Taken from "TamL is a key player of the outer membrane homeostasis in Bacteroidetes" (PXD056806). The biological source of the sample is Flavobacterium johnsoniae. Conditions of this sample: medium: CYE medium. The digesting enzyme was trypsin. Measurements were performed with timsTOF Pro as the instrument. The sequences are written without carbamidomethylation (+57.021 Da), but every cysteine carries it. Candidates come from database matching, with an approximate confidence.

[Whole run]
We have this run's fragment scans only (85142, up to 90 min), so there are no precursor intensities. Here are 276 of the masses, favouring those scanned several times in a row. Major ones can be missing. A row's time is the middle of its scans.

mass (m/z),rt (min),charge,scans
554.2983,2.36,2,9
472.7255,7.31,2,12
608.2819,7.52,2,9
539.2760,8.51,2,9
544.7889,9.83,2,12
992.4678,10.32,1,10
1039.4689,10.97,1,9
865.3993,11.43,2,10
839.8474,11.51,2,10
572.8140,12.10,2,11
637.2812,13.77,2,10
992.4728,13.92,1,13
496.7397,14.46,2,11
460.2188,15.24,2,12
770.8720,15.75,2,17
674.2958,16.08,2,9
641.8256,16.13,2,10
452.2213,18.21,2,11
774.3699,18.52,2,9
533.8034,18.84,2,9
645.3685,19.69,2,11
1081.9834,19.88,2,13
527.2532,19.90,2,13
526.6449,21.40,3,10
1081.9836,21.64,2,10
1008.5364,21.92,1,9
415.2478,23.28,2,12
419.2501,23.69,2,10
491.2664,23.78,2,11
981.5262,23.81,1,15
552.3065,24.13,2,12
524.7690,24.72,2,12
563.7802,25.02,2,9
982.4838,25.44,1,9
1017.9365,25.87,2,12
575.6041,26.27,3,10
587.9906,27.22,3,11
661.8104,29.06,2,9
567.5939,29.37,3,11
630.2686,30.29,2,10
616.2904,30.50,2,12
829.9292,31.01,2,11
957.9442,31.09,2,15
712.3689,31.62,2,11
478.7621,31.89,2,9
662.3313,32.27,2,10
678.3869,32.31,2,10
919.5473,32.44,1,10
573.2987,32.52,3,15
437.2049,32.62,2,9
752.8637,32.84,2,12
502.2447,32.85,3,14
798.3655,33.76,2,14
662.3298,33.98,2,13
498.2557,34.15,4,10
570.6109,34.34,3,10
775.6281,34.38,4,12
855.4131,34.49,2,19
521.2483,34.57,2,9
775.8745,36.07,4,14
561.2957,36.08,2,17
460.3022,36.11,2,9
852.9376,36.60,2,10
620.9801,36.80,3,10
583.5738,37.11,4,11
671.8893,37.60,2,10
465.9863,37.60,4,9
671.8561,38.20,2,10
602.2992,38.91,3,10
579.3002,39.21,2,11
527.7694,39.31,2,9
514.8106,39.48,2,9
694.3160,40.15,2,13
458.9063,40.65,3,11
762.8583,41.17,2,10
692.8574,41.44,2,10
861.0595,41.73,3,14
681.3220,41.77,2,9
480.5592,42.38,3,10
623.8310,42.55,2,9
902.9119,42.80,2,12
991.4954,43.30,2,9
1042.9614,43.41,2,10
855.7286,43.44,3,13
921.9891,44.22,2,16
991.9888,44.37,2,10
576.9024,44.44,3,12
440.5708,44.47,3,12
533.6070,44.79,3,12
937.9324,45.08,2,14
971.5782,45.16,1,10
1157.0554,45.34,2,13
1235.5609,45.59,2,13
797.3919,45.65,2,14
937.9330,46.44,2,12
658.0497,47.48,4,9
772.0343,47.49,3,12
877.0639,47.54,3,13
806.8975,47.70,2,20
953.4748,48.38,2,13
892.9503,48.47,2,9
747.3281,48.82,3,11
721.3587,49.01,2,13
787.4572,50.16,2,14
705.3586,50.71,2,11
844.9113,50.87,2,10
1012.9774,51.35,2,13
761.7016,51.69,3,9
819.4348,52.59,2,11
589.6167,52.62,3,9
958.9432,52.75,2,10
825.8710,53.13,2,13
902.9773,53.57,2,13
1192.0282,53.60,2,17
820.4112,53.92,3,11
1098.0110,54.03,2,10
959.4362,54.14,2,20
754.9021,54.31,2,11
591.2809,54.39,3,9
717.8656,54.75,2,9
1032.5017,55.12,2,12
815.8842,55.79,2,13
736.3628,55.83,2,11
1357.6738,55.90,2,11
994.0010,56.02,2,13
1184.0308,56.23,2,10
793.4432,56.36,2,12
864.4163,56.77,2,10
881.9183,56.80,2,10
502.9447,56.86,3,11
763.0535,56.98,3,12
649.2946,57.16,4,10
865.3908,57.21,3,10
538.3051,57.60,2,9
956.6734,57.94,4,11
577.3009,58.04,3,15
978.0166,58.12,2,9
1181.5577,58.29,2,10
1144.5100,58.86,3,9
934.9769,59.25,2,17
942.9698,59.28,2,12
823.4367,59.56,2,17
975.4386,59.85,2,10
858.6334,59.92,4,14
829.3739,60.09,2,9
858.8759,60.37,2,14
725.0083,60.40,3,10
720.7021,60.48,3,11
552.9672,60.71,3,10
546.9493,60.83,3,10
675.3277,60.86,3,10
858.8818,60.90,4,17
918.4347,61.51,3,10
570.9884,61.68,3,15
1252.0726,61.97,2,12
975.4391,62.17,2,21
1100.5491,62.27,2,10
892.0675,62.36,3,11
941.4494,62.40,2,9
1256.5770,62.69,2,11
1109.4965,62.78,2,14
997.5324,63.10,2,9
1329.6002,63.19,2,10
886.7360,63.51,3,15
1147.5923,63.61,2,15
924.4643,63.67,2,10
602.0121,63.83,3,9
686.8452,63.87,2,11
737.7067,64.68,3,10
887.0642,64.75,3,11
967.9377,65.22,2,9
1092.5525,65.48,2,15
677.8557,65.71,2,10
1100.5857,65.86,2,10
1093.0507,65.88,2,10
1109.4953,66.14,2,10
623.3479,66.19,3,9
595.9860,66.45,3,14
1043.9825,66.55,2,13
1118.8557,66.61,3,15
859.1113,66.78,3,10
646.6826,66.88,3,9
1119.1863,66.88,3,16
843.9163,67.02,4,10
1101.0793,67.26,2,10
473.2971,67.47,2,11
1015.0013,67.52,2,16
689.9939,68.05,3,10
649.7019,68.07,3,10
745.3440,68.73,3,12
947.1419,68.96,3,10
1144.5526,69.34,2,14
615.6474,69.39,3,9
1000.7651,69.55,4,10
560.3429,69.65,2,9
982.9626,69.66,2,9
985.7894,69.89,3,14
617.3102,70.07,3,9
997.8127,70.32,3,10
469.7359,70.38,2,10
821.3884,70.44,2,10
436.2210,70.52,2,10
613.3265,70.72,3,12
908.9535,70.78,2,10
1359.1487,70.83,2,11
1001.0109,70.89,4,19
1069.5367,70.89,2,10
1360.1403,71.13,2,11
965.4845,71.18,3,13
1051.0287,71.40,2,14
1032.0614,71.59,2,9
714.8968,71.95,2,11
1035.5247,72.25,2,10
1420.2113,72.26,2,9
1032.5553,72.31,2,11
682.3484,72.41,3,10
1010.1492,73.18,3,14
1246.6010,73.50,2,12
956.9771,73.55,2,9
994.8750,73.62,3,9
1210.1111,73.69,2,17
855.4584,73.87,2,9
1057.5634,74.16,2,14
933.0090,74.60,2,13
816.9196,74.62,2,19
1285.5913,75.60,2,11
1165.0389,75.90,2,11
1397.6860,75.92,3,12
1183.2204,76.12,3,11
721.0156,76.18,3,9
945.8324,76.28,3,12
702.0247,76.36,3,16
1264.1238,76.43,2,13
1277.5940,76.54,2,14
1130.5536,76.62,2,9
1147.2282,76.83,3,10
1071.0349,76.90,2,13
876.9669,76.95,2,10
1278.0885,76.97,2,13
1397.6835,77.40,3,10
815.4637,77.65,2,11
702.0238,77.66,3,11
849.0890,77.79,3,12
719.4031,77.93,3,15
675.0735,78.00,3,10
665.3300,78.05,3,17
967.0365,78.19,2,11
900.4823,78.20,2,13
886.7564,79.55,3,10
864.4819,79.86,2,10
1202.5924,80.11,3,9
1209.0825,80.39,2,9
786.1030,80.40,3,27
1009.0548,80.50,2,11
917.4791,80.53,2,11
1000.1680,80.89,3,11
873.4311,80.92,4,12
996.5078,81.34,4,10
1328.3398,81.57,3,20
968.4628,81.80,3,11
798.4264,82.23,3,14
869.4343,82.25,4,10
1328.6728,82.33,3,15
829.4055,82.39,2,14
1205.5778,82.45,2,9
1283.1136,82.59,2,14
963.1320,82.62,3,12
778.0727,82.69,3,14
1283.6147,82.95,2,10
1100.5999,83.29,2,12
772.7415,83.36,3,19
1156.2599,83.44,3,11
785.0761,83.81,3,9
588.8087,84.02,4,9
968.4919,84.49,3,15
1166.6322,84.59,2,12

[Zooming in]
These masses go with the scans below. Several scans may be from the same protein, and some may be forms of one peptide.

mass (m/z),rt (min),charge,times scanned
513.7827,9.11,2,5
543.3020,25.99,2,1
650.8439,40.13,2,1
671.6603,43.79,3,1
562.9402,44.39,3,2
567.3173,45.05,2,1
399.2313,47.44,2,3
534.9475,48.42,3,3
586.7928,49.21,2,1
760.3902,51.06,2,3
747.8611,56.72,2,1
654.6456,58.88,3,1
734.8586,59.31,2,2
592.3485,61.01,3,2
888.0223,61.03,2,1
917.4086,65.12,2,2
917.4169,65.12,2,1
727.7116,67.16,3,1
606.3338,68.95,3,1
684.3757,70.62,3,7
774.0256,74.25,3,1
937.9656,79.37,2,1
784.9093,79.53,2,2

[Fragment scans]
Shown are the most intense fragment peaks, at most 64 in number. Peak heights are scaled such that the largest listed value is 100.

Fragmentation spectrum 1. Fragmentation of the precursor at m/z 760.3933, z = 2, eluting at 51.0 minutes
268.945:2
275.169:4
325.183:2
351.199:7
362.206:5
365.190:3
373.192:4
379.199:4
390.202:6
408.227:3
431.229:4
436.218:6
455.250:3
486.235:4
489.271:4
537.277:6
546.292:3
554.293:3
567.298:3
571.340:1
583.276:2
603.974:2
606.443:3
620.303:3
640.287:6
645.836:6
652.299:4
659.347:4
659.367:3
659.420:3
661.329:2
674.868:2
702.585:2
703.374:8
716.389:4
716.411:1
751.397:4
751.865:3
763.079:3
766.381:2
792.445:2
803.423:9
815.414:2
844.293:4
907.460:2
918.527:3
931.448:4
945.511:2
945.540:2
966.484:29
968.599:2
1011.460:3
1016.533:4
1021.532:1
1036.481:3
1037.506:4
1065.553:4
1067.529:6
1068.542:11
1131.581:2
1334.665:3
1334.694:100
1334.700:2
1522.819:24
Peptide: NAPGITYSGIGVN(+0.98)GAK (very strong)
Source protein: Peptidoglycan-binding LysM (Fjoh_0246, A5FND2)
Fragment assignments:
275.169  y3
390.202  y4
436.218  b5-NH3
489.271  y5
537.277  b6-NH3
546.292  y6
554.293  b6
659.347  y14-NH3(2+)
659.367  y7
703.374  y15(2+)
716.389  y8
751.397  p-H2O(2+)
751.865  p-NH3(2+)
803.423  y9
966.484  y10
1067.529  y11
1334.694  y14

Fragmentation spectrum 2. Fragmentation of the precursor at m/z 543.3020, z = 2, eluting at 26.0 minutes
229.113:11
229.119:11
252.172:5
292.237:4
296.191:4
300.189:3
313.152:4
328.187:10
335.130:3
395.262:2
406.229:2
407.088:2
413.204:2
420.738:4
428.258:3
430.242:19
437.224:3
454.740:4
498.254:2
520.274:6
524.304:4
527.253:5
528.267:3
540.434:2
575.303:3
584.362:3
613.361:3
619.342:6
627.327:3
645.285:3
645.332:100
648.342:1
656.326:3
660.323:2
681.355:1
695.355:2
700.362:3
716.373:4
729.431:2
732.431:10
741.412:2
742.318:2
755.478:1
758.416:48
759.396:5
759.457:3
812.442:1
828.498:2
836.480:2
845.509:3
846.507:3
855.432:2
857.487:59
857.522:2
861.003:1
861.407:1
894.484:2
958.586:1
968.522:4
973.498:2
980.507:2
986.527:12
Peptide: VEVITNPSAR (very strong)
Source protein: TonB-dependent receptor (Fjoh_4785, A5FAJ0)
Fragment assignments:
229.119  b2
300.189  a3
313.152  internal TNP
328.187  b3
430.242  y4
524.304  b5-H2O
527.253  y5-NH3
627.327  y6-H2O
645.332  y6
758.416  y7
857.487  y8
968.522  y9-H2O
986.527  y9

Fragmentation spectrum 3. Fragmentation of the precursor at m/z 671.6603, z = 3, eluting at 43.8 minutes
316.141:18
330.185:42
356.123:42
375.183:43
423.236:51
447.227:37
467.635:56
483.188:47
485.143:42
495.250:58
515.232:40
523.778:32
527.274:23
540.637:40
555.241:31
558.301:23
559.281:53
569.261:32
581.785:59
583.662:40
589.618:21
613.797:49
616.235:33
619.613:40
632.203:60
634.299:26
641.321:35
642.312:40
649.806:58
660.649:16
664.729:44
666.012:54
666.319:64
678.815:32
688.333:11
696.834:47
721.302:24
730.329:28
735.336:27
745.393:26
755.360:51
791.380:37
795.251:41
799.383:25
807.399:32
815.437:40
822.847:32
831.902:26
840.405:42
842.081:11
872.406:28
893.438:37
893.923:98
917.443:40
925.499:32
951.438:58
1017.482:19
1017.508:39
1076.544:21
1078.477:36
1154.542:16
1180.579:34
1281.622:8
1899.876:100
Peptide: IDSTSVETYTGNHIYNAK (strong)
Source protein: Peptidoglycan-binding LysM (Fjoh_0246, A5FND2)
Fragment assignments:
495.250  y4
581.785  y10-H2O(2+)
641.321  y11(2+)
696.834  y12-H2O(2+)
745.393  y6
755.360  y13(2+)
840.405  y15-H2O(2+)
1017.508  y9
1154.542  b11
1180.579  y10
1281.622  y11
1899.876  y17

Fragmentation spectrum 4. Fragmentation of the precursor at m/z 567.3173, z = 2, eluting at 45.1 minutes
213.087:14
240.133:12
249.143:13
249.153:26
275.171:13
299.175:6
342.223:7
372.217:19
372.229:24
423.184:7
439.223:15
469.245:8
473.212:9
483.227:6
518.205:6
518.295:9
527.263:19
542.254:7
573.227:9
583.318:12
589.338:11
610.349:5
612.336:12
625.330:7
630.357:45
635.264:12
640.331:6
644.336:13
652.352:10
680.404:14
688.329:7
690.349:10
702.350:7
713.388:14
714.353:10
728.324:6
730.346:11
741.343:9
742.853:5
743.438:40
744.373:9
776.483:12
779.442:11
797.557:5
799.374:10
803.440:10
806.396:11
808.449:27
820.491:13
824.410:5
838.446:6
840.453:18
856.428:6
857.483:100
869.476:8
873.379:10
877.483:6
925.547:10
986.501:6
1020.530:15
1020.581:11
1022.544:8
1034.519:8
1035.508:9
Peptide: LYNLQNLQK (strong)
Source protein: B12 binding domain-containing protein (SAMN05444388_10338, A0A1M7E117)
Fragment assignments:
275.171  y2
372.229  y6(2+)
630.357  y5
743.438  y6
840.453  y7-NH3
857.483  y7

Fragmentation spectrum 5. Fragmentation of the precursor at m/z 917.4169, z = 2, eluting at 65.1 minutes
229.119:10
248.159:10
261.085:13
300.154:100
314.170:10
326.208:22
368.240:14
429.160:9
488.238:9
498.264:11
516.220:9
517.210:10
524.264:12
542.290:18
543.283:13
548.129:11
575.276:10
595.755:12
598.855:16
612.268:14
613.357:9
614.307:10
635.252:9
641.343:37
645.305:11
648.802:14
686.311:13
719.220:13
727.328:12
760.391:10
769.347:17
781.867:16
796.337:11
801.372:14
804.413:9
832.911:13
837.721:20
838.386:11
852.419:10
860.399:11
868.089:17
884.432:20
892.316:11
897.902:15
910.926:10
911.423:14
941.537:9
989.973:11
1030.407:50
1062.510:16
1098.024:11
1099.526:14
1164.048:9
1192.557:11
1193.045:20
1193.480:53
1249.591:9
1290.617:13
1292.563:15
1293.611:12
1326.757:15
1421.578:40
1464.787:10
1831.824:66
Peptide: DLALEVYNYCSEETK (very strong)
Source protein: Heptosyltransferase-2 (SAMN05444388_105265, A0A1M5P7M6)
Fragment assignments:
229.119  b2
248.159  y2
300.154  b3
314.170  internal ALE
488.238  y4-H2O
524.264  b5-H2O
542.290  b5
575.276  y5-H2O
613.357  a6
641.343  b6
804.413  b7
1030.407  y8
1193.480  y9
1292.563  y10
1421.578  y11

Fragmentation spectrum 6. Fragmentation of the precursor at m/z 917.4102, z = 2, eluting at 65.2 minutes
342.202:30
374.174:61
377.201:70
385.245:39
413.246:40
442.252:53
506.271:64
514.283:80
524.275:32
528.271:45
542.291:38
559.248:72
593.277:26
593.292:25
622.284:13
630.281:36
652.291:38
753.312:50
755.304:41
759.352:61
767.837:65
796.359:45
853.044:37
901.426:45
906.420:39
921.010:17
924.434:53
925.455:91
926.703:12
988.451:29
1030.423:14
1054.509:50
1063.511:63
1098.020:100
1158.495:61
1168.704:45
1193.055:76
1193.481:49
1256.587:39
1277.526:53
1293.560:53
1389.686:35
The same precursor as scan 5 and at about the same time. Recurring here: that scan's b5, y8 and y9.
Peptide: DLALEVYNYCSEETK (very strong)
Source protein: Heptosyltransferase-2 (SAMN05444388_105265, A0A1M5P7M6)
Fragment assignments:
342.202  internal LEV
377.201  y3
385.245  a4
413.246  b4
524.275  b5-H2O
542.291  b5
593.277  y5
753.312  y6
767.837  y12(2+)
901.426  b8-NH3
1030.423  y8
1063.511  b9-H2O
1193.481  y9

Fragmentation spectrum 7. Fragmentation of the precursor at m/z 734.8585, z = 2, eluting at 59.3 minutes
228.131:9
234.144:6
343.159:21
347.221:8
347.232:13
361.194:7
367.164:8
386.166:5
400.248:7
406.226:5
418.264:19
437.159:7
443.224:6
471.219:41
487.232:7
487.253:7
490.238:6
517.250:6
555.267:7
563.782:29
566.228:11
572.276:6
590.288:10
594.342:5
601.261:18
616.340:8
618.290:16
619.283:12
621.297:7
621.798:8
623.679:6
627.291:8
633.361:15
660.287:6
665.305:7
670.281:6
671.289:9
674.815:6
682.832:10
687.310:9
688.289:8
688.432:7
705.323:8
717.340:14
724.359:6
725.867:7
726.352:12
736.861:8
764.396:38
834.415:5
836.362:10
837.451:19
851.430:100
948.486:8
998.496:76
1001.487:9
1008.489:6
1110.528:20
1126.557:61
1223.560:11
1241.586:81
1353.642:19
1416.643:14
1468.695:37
Peptide: NLDQFSMNTALSK (very strong)
Source protein: TonB-dependent receptor (Fjoh_4785, A5FAJ0)
Fragment assignments:
228.131  b2
234.144  y2
343.159  b3
347.232  y3
418.264  y4
443.224  a4
471.219  b4
555.267  y10-NH3(2+)
563.782  y10(2+)
601.261  b5-NH3
616.340  y6-NH3
618.290  b5
621.297  y11(2+)
621.798  y11(2+) M+1
633.361  y6
687.310  b6-H2O
688.289  b6-NH3
705.323  b6
726.352  p-NH3(2+)
764.396  y7
834.415  y8-NH3
836.362  b7
851.430  y8
998.496  y9
1126.557  y10
1223.560  y11-H2O
1241.586  y11

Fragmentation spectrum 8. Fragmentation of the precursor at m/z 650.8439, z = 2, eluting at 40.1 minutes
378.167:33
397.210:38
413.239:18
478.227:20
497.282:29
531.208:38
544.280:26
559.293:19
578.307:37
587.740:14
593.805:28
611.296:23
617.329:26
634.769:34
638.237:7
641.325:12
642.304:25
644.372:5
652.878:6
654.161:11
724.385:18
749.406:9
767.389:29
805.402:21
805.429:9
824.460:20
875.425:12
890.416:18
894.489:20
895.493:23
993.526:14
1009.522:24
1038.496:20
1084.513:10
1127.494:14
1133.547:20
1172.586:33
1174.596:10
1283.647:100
Peptide: KYDAVIDVYSK (very strong)
Source protein: Heptosyltransferase-2 (SAMN05444388_105265, A0A1M5P7M6)
Fragment assignments:
378.167  internal DVY
397.210  y3
478.227  b4
559.293  b5-H2O
611.296  y5
724.385  y6
805.402  b7
894.489  y8
895.493  y8 M+1
1009.522  y9
1172.586  y10

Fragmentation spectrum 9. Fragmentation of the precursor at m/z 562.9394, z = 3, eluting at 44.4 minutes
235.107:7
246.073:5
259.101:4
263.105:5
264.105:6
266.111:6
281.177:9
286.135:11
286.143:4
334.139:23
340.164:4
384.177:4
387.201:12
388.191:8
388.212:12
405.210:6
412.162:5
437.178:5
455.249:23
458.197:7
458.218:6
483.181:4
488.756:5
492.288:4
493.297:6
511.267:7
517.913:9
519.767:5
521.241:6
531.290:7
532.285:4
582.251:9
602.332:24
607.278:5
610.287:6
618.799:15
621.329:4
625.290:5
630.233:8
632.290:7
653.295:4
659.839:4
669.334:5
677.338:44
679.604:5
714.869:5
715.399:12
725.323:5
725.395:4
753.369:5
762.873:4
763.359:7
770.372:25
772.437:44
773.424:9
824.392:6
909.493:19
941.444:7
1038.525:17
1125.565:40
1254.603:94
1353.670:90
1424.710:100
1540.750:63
Peptide: FDAVESEHGLAIENR (very strong)
Source protein: Heptosyltransferase-2 (SAMN05444388_105265, A0A1M5P7M6)
Fragment assignments:
235.107  a2
263.105  b2
334.139  b3
455.249  y8(2+)
458.197  b8(2+)
483.181  internal ESEH
519.767  y9(2+)
531.290  y4
602.332  y5
618.799  y11-H2O(2+)
677.338  y12(2+)
715.399  y6
770.372  y14(2+)
772.437  y7
909.493  y8
1038.525  y9
1125.565  y10
1254.603  y11
1353.670  y12
1424.710  y13

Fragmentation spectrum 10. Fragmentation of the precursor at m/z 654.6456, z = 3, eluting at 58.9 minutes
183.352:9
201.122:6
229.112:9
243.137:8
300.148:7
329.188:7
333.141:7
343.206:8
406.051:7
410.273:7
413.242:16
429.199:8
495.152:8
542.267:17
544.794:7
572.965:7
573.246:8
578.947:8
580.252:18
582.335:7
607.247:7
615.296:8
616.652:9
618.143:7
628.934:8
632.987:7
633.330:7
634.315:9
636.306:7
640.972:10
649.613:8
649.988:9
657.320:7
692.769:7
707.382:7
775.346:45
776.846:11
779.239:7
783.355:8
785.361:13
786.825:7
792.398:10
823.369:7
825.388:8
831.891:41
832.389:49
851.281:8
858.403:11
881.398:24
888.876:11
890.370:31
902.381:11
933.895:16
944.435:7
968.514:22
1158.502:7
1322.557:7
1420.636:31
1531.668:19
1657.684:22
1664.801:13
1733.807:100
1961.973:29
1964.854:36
Peptide: DLALEVYNYCSEETKK (strong)
Source protein: Heptosyltransferase-2 (SAMN05444388_105265, A0A1M5P7M6)
Fragment assignments:
201.122  a2
413.242  b4
775.346  y12(2+)
823.369  y13-NH3(2+)
831.891  y13(2+)
832.389  y13(2+) M+1
858.403  y14-H2O(2+)
881.398  y7
1158.502  y9
1420.636  y11
1531.668  y12-H2O
1733.807  y14

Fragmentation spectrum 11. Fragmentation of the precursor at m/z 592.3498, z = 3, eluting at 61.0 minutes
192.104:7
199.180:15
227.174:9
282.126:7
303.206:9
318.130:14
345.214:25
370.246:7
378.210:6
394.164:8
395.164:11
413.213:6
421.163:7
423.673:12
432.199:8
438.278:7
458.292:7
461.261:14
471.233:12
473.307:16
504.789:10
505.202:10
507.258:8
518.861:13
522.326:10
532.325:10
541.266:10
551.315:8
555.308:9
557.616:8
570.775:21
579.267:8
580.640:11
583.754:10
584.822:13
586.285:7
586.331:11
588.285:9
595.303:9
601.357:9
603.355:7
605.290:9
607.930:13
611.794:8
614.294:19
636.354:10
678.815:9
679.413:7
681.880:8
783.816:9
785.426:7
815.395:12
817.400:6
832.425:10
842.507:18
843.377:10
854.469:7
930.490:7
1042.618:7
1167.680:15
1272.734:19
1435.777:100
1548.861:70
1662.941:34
Peptide: ILIYTESLQIQKPTK (very strong)
Source protein: B12 binding domain-containing protein (SAMN05444388_10338, A0A1M7E117)
Fragment assignments:
199.180  a2
227.174  b2
318.130  internal TES
345.214  y3
370.246  internal IQK
473.307  y4
586.331  y10(2+)
601.357  y5
842.507  y7
1042.618  y9
1272.734  y11
1435.777  y12
1548.861  y13

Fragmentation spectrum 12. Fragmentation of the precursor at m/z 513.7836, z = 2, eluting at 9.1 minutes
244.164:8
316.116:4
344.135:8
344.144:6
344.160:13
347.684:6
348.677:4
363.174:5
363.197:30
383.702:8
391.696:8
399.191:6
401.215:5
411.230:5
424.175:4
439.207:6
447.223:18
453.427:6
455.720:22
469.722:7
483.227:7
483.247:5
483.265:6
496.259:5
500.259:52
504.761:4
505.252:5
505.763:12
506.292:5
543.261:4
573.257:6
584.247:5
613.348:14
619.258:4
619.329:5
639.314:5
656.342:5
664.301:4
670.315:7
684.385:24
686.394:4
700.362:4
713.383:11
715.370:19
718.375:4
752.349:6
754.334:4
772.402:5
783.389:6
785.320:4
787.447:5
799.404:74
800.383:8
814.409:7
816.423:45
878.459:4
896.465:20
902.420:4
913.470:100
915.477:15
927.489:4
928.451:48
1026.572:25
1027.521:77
Peptide: IPTNQTQPK (strong)
Source protein: Peptidoglycan-binding LysM (Fjoh_0246, A5FND2)
Fragment assignments:
244.164  y2
670.315  internal PTNQTQ
715.370  y6
783.389  b7
816.423  y7
913.470  y8

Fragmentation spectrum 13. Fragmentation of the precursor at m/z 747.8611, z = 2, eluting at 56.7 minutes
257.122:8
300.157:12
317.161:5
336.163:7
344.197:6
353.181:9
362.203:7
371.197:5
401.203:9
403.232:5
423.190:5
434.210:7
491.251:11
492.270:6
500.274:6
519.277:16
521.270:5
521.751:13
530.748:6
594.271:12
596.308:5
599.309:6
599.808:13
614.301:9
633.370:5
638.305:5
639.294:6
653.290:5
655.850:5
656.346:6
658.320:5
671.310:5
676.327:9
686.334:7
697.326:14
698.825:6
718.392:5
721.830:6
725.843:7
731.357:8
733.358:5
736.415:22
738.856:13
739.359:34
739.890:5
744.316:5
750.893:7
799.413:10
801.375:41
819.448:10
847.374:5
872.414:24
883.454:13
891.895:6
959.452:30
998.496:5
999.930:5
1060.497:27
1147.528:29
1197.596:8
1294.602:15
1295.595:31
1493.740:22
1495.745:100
Peptide: VTFSTSAYFENTK (very strong)
Source protein: TonB-dependent receptor (Fjoh_4785, A5FAJ0)
Fragment assignments:
344.197  y3-H2O
362.203  y3
423.190  internal FSTS
491.251  y4
521.751  y9-H2O(2+)
530.748  y9(2+)
638.305  y5
639.294  y11-NH3(2+)
676.327  b7-H2O
738.856  p-H2O(2+)
739.359  p-NH3(2+)
801.375  y6
872.414  y7
959.452  y8
1060.497  y9
1147.528  y10
1294.602  y11

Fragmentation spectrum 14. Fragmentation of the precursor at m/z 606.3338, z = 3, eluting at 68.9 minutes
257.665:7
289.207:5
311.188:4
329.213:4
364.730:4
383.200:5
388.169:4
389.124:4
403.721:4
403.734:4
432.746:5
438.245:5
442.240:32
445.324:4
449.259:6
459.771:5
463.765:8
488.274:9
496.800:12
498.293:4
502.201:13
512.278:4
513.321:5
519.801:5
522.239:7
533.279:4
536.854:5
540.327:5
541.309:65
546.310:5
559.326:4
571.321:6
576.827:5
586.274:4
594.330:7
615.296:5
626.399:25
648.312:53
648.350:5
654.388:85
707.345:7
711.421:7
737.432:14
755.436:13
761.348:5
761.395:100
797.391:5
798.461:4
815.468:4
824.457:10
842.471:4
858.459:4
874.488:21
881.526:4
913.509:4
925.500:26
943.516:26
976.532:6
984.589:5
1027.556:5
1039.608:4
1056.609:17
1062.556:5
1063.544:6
Peptide: RIGDVLTSTIICNNLK (very strong)
Source protein: Heptosyltransferase-2 (SAMN05444388_105265, A0A1M5P7M6)
Fragment assignments:
389.124  internal CNN
442.240  b4
488.274  y4
519.801  b10-H2O(2+)
541.309  b5
576.827  b11-NH3(2+)
626.399  a6
648.312  y5
654.388  b6
737.432  b7-H2O
755.436  b7
761.395  y6
824.457  b8-H2O
842.471  b8
874.488  y7
925.500  b9-H2O
943.516  b9
1056.609  b10
1062.556  y9

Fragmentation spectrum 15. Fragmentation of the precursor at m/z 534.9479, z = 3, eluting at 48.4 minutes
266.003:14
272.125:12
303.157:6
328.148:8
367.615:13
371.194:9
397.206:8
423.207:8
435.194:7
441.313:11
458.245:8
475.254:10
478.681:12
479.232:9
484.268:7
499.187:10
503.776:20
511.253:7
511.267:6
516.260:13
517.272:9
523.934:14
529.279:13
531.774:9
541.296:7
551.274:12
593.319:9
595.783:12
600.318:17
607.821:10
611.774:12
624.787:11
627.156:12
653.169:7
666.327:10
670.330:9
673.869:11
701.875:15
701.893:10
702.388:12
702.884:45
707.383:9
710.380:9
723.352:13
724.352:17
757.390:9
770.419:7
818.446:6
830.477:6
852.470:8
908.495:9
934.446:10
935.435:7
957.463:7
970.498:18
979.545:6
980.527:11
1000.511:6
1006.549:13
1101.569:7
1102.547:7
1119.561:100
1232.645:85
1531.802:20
Peptide: AEGLIGKDWVHYSK (very strong)
Source protein: Peptidoglycan-binding LysM (Fjoh_0246, A5FND2)
Fragment assignments:
371.194  b4
397.206  y3
484.268  b5
511.267  y13(3+)
516.260  y4-H2O
529.279  p-NH3(3+)
531.774  y8(2+)
541.296  b6
551.274  y9-H2O(2+)
607.821  y10-H2O(2+)
701.875  y12(2+)
757.390  y13-H2O(2+)
934.446  y7
970.498  b9
1101.569  y9-H2O
1102.547  y9-NH3
1119.561  y9
1232.645  y10
1531.802  y13

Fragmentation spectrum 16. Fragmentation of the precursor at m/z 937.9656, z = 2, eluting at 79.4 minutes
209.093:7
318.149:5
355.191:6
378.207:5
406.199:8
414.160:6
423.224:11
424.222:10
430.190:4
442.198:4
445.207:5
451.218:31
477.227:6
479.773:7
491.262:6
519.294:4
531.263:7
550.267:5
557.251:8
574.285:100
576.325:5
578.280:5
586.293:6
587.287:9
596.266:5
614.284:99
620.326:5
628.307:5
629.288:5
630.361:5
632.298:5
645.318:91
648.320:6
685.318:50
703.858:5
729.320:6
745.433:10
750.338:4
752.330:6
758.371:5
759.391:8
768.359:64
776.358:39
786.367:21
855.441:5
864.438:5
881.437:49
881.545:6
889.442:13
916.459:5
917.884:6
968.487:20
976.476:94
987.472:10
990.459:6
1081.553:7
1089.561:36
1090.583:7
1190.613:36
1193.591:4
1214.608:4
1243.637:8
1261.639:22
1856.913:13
Peptide: (-17.03)-QPLEYATISIMAPNDTK (very strong)
Source protein: TonB-dependent receptor (Fjoh_4785, A5FAJ0)
Fragment assignments:
209.093  b2
406.199  internal LEY
423.224  a4
451.218  b4
477.227  y4
557.251  y5-NH3
574.285  y5
587.287  y11-NH3(2+)
596.266  b5-H2O
614.284  b5
645.318  y6
685.318  b6
703.858  y13-H2O(2+)
758.371  a7
768.359  b7-H2O
776.358  y7
786.367  b7
881.437  b8-H2O
889.442  y8
976.476  y9
1081.553  b10-H2O
1089.561  y10
1190.613  y11
1243.637  y12-H2O
1261.639  y12

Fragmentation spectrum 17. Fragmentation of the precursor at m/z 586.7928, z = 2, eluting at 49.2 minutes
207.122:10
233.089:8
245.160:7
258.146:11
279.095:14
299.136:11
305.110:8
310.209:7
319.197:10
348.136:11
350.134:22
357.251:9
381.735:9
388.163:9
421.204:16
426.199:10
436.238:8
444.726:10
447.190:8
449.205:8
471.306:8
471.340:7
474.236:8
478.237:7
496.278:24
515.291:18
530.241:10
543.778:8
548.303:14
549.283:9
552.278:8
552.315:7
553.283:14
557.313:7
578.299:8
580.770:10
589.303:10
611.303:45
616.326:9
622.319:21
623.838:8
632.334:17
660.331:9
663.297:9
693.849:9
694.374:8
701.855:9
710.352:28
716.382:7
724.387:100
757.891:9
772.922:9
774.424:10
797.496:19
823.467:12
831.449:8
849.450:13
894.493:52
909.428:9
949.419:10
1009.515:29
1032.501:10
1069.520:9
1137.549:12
Compared with scan 8, the neutral mass is about 128.10 Da lighter. Recurring here: that scan's y5, y6, y8 and y9. Moved by the same mass: scan 8's b4 to 350.134 (b3 here).
Peptide: YDAVIDVYSK (very strong)
Source protein: Heptosyltransferase-2 (SAMN05444388_105265, A0A1M5P7M6)
Fragment assignments:
279.095  b2
350.134  b3
421.204  a4
449.205  b4
496.278  y4
611.303  y5
724.387  y6
823.467  y7
894.493  y8
1009.515  y9

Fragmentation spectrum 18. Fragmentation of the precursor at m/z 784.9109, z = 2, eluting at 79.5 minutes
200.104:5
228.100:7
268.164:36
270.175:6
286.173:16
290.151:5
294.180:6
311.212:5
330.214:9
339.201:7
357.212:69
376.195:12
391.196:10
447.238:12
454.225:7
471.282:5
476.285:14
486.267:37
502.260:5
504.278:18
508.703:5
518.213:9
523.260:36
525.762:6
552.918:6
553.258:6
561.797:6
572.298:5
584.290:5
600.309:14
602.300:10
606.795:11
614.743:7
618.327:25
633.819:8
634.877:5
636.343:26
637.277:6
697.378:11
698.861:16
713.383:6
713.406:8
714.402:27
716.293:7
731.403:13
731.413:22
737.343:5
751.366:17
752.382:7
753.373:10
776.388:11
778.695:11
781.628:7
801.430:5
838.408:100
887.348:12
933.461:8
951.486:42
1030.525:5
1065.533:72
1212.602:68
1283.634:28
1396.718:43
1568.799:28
Peptide: ATIAFNISDIFNSR (very strong)
Source protein: TonB-dependent receptor (Fjoh_4785, A5FAJ0)
Fragment assignments:
268.164  b3-H2O
286.173  b3
339.201  b4-H2O
357.212  b4
376.195  y3
476.285  a5
486.267  b5-H2O
504.278  b5
523.260  y4
600.309  b6-H2O
606.795  y10(2+)
618.327  b6
633.819  y11-NH3(2+)
636.343  y5
698.861  y12(2+)
713.406  b7-H2O
731.413  b7
751.366  y6
776.388  p-NH3(2+)
801.430  b8-NH3
838.408  y7
933.461  b9
951.486  y8
1065.533  y9
1212.602  y10
1283.634  y11
1396.718  y12
1568.799  p

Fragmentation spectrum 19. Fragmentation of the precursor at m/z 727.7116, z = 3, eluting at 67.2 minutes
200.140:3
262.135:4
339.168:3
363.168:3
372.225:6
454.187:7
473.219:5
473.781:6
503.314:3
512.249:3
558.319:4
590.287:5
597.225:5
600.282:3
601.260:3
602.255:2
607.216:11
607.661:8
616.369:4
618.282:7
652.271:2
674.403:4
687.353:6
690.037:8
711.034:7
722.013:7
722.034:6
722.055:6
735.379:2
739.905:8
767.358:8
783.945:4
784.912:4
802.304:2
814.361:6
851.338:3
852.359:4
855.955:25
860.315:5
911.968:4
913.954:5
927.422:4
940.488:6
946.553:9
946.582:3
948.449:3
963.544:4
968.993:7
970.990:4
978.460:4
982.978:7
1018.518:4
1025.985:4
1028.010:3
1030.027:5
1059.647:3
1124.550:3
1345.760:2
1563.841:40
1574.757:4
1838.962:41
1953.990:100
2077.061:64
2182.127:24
Against scan 7, the neutral mass is about 712.41 Da heavier. Shared peaks include that scan's b5. Moved by the same mass: scan 7's y2 to 946.553 (y8 here), y3 to 1059.647 (y9 here), y6 to 1345.760 (y12 here), y8 to 1563.841 (y14 here), y10 to 1838.962 (y16 here).
Peptide: NLDQFSMNTALSKDILKDK (very strong)
Source protein: TonB-dependent receptor (Fjoh_4785, A5FAJ0)
Fragment assignments:
200.140  a2
262.135  y2
372.225  y3-H2O
454.187  b4-NH3
473.781  y8(2+)
503.314  y4
590.287  a5
600.282  b5-H2O
601.260  b5-NH3
616.369  y11(2+)
618.282  b5
722.034  p-NH3(3+)
855.955  y15(2+)
946.553  y8
968.993  y17-NH3(2+)
1059.647  y9
1345.760  y12
1563.841  y14
1838.962  y16
1953.990  y17

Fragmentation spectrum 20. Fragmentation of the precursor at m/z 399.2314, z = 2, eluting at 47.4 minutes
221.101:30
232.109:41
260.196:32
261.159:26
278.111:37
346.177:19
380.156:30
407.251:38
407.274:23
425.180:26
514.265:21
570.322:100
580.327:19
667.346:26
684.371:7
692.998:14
Peptide: IFGYGLK (strong)
Source protein: DUF4260 family protein (SAMN05444388_101572, A0A1M5GUK5)
Fragment assignments:
260.196  y2
261.159  b2
667.346  y6-NH3
684.371  y6

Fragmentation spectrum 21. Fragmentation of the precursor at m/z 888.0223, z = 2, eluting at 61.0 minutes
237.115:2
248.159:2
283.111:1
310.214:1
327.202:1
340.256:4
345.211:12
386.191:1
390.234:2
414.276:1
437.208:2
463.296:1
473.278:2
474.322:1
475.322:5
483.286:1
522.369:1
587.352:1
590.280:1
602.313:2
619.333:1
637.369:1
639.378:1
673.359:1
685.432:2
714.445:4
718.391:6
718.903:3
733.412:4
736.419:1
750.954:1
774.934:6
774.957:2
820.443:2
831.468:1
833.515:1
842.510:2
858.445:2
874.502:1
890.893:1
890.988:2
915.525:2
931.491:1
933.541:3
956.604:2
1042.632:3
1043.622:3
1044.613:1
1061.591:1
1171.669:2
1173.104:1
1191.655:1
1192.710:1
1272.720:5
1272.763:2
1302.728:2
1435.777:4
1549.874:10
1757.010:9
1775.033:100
The same neutral mass as scan 11, in a different charge state and at about the same time. Shared peaks include scan 11's y3, y7, y9, y11 and y12.
Peptide: ILIYTESLQIQKPTK (very strong)
Source protein: B12 binding domain-containing protein (SAMN05444388_10338, A0A1M7E117)
Fragment assignments:
248.159  y2
327.202  y3-H2O
340.256  b3
345.211  y3
714.445  y6
718.391  y12(2+)
733.412  b6
774.934  y13(2+)
820.443  b7
831.468  y14(2+)
842.510  y7
915.525  b8-H2O
933.541  b8
1042.632  y9
1061.591  b9
1171.669  y10
1272.720  y11
1302.728  b11
1435.777  y12
1775.033  p

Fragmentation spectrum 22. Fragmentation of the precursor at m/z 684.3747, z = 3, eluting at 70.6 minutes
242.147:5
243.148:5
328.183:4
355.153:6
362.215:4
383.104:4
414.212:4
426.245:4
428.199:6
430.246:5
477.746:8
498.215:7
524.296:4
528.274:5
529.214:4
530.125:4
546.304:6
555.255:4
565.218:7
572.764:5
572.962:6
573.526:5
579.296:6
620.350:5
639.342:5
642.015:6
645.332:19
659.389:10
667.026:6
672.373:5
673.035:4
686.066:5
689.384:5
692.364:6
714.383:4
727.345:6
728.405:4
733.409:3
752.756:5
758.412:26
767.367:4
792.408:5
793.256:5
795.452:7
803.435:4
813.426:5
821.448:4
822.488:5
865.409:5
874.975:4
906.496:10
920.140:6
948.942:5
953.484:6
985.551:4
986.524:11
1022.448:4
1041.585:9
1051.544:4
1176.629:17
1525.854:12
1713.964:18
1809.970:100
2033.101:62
Relative to scan 2, this peptide measures about 965.51 Da heavier. Shared peaks include scan 2's y4, y6, y7 and y9.
Peptide: QLPADAIEKVEVITNPSAR (strong)
Source protein: TonB-dependent receptor (Fjoh_4785, A5FAJ0)
Fragment assignments:
242.147  b2
430.246  y4
524.296  b10-H2O(2+)
645.332  y6
692.364  b7-NH3
728.405  y13(2+)
758.412  y7
821.448  y15(2+)
986.524  y9
1176.629  b11-H2O
1809.970  y17

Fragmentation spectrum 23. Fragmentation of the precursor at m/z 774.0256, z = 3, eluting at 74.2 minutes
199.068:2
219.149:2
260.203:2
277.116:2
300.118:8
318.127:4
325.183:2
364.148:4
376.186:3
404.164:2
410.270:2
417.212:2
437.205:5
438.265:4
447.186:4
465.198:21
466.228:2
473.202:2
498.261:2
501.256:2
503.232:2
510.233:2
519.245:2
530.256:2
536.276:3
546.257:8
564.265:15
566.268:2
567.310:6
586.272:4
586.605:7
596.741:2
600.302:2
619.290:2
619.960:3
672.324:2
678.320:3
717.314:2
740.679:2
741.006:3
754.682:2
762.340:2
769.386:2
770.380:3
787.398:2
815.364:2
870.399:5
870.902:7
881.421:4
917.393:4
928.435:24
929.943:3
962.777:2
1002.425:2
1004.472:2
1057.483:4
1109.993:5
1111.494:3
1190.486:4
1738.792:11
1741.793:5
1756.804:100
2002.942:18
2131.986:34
Peptide: TSEFVPLNLESDAFCHYYK (strong)
Source protein: Peptidoglycan-binding LysM (Fjoh_0246, A5FND2)
Fragment assignments:
277.116  internal EF
300.118  b3-H2O
318.127  b3
325.183  internal PLN
364.148  internal SEF
376.186  internal EFV
437.205  a4
447.186  b4-H2O
465.198  b4
546.257  b5-H2O
564.265  b5
567.310  internal PLNLE
870.399  y14-NH3(2+)
870.902  y14-NH3(2+) M+1
917.393  y6
928.435  y15(2+)
1057.483  y17-H2O(2+)
1109.993  y18(2+)
1190.486  y9
1738.792  y14-H2O
1756.804  y14
2002.942  y16
2131.986  y17

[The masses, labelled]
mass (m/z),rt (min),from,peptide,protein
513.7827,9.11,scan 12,IPTNQTQPK,Peptidoglycan-binding LysM (A5FND2)
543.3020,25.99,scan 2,VEVITNPSAR,TonB-dependent receptor (A5FAJ0)
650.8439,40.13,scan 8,KYDAVIDVYSK,Heptosyltransferase-2 (A0A1M5P7M6)
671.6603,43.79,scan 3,IDSTSVETYTGNHIYNAK,Peptidoglycan-binding LysM (A5FND2)
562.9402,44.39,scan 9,FDAVESEHGLAIENR,Heptosyltransferase-2 (A0A1M5P7M6)
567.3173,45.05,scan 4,LYNLQNLQK,B12 binding domain-containing protein (A0A1M7E117)
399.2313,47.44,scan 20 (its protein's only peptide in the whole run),IFGYGLK,DUF4260 family protein (A0A1M5GUK5) (rests on one peptide)
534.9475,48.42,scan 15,AEGLIGKDWVHYSK,Peptidoglycan-binding LysM (A5FND2)
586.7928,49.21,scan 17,YDAVIDVYSK,Heptosyltransferase-2 (A0A1M5P7M6)
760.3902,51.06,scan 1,NAPGITYSGIGVN(+0.98)GAK,Peptidoglycan-binding LysM (A5FND2)
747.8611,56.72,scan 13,VTFSTSAYFENTK,TonB-dependent receptor (A5FAJ0)
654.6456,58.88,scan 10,DLALEVYNYCSEETKK,Heptosyltransferase-2 (A0A1M5P7M6)
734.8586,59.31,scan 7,NLDQFSMNTALSK,TonB-dependent receptor (A5FAJ0)
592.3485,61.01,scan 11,ILIYTESLQIQKPTK,B12 binding domain-containing protein (A0A1M7E117)
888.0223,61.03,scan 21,ILIYTESLQIQKPTK,B12 binding domain-containing protein (A0A1M7E117)
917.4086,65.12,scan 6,DLALEVYNYCSEETK,Heptosyltransferase-2 (A0A1M5P7M6)
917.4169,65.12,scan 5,DLALEVYNYCSEETK,Heptosyltransferase-2 (A0A1M5P7M6)
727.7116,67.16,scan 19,NLDQFSMNTALSKDILKDK,TonB-dependent receptor (A5FAJ0)
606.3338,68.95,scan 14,RIGDVLTSTIICNNLK,Heptosyltransferase-2 (A0A1M5P7M6)
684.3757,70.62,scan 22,QLPADAIEKVEVITNPSAR,TonB-dependent receptor (A5FAJ0)
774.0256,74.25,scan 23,TSEFVPLNLESDAFCHYYK,Peptidoglycan-binding LysM (A5FND2)
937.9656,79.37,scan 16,(-17.03)-QPLEYATISIMAPNDTK,TonB-dependent receptor (A5FAJ0)
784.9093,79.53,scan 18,ATIAFNISDIFNSR,TonB-dependent receptor (A5FAJ0)

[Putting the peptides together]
- Scans 1, 3, 12, 15 and 23: 5 peptides of Peptidoglycan-binding LysM (Fjoh_0246, A5FND2). These scans cover residues 35-52, 246-254, 258-276, 305-320 and 435-448 of its 473 residues.
- Scans 2, 7, 13, 16, 18, 19 and 22: 7 peptides of TonB-dependent receptor (Fjoh_4785, A5FAJ0). These scans cover residues 44-60, 199-217, 595-607 and 725-757 of its 822 residues.
- Scans 4, 11 and 21: 2 peptides of B12 binding domain-containing protein (SAMN05444388_10338, A0A1M7E117). These scans cover residues 46-54 and 165-179 of its 299 residues.
- Scans 5, 6, 8, 9, 10, 14 and 17: 6 peptides of Heptosyltransferase-2 (SAMN05444388_105265, A0A1M5P7M6). These scans cover residues 10-25, 79-89, 123-137 and 225-240 of its 354 residues.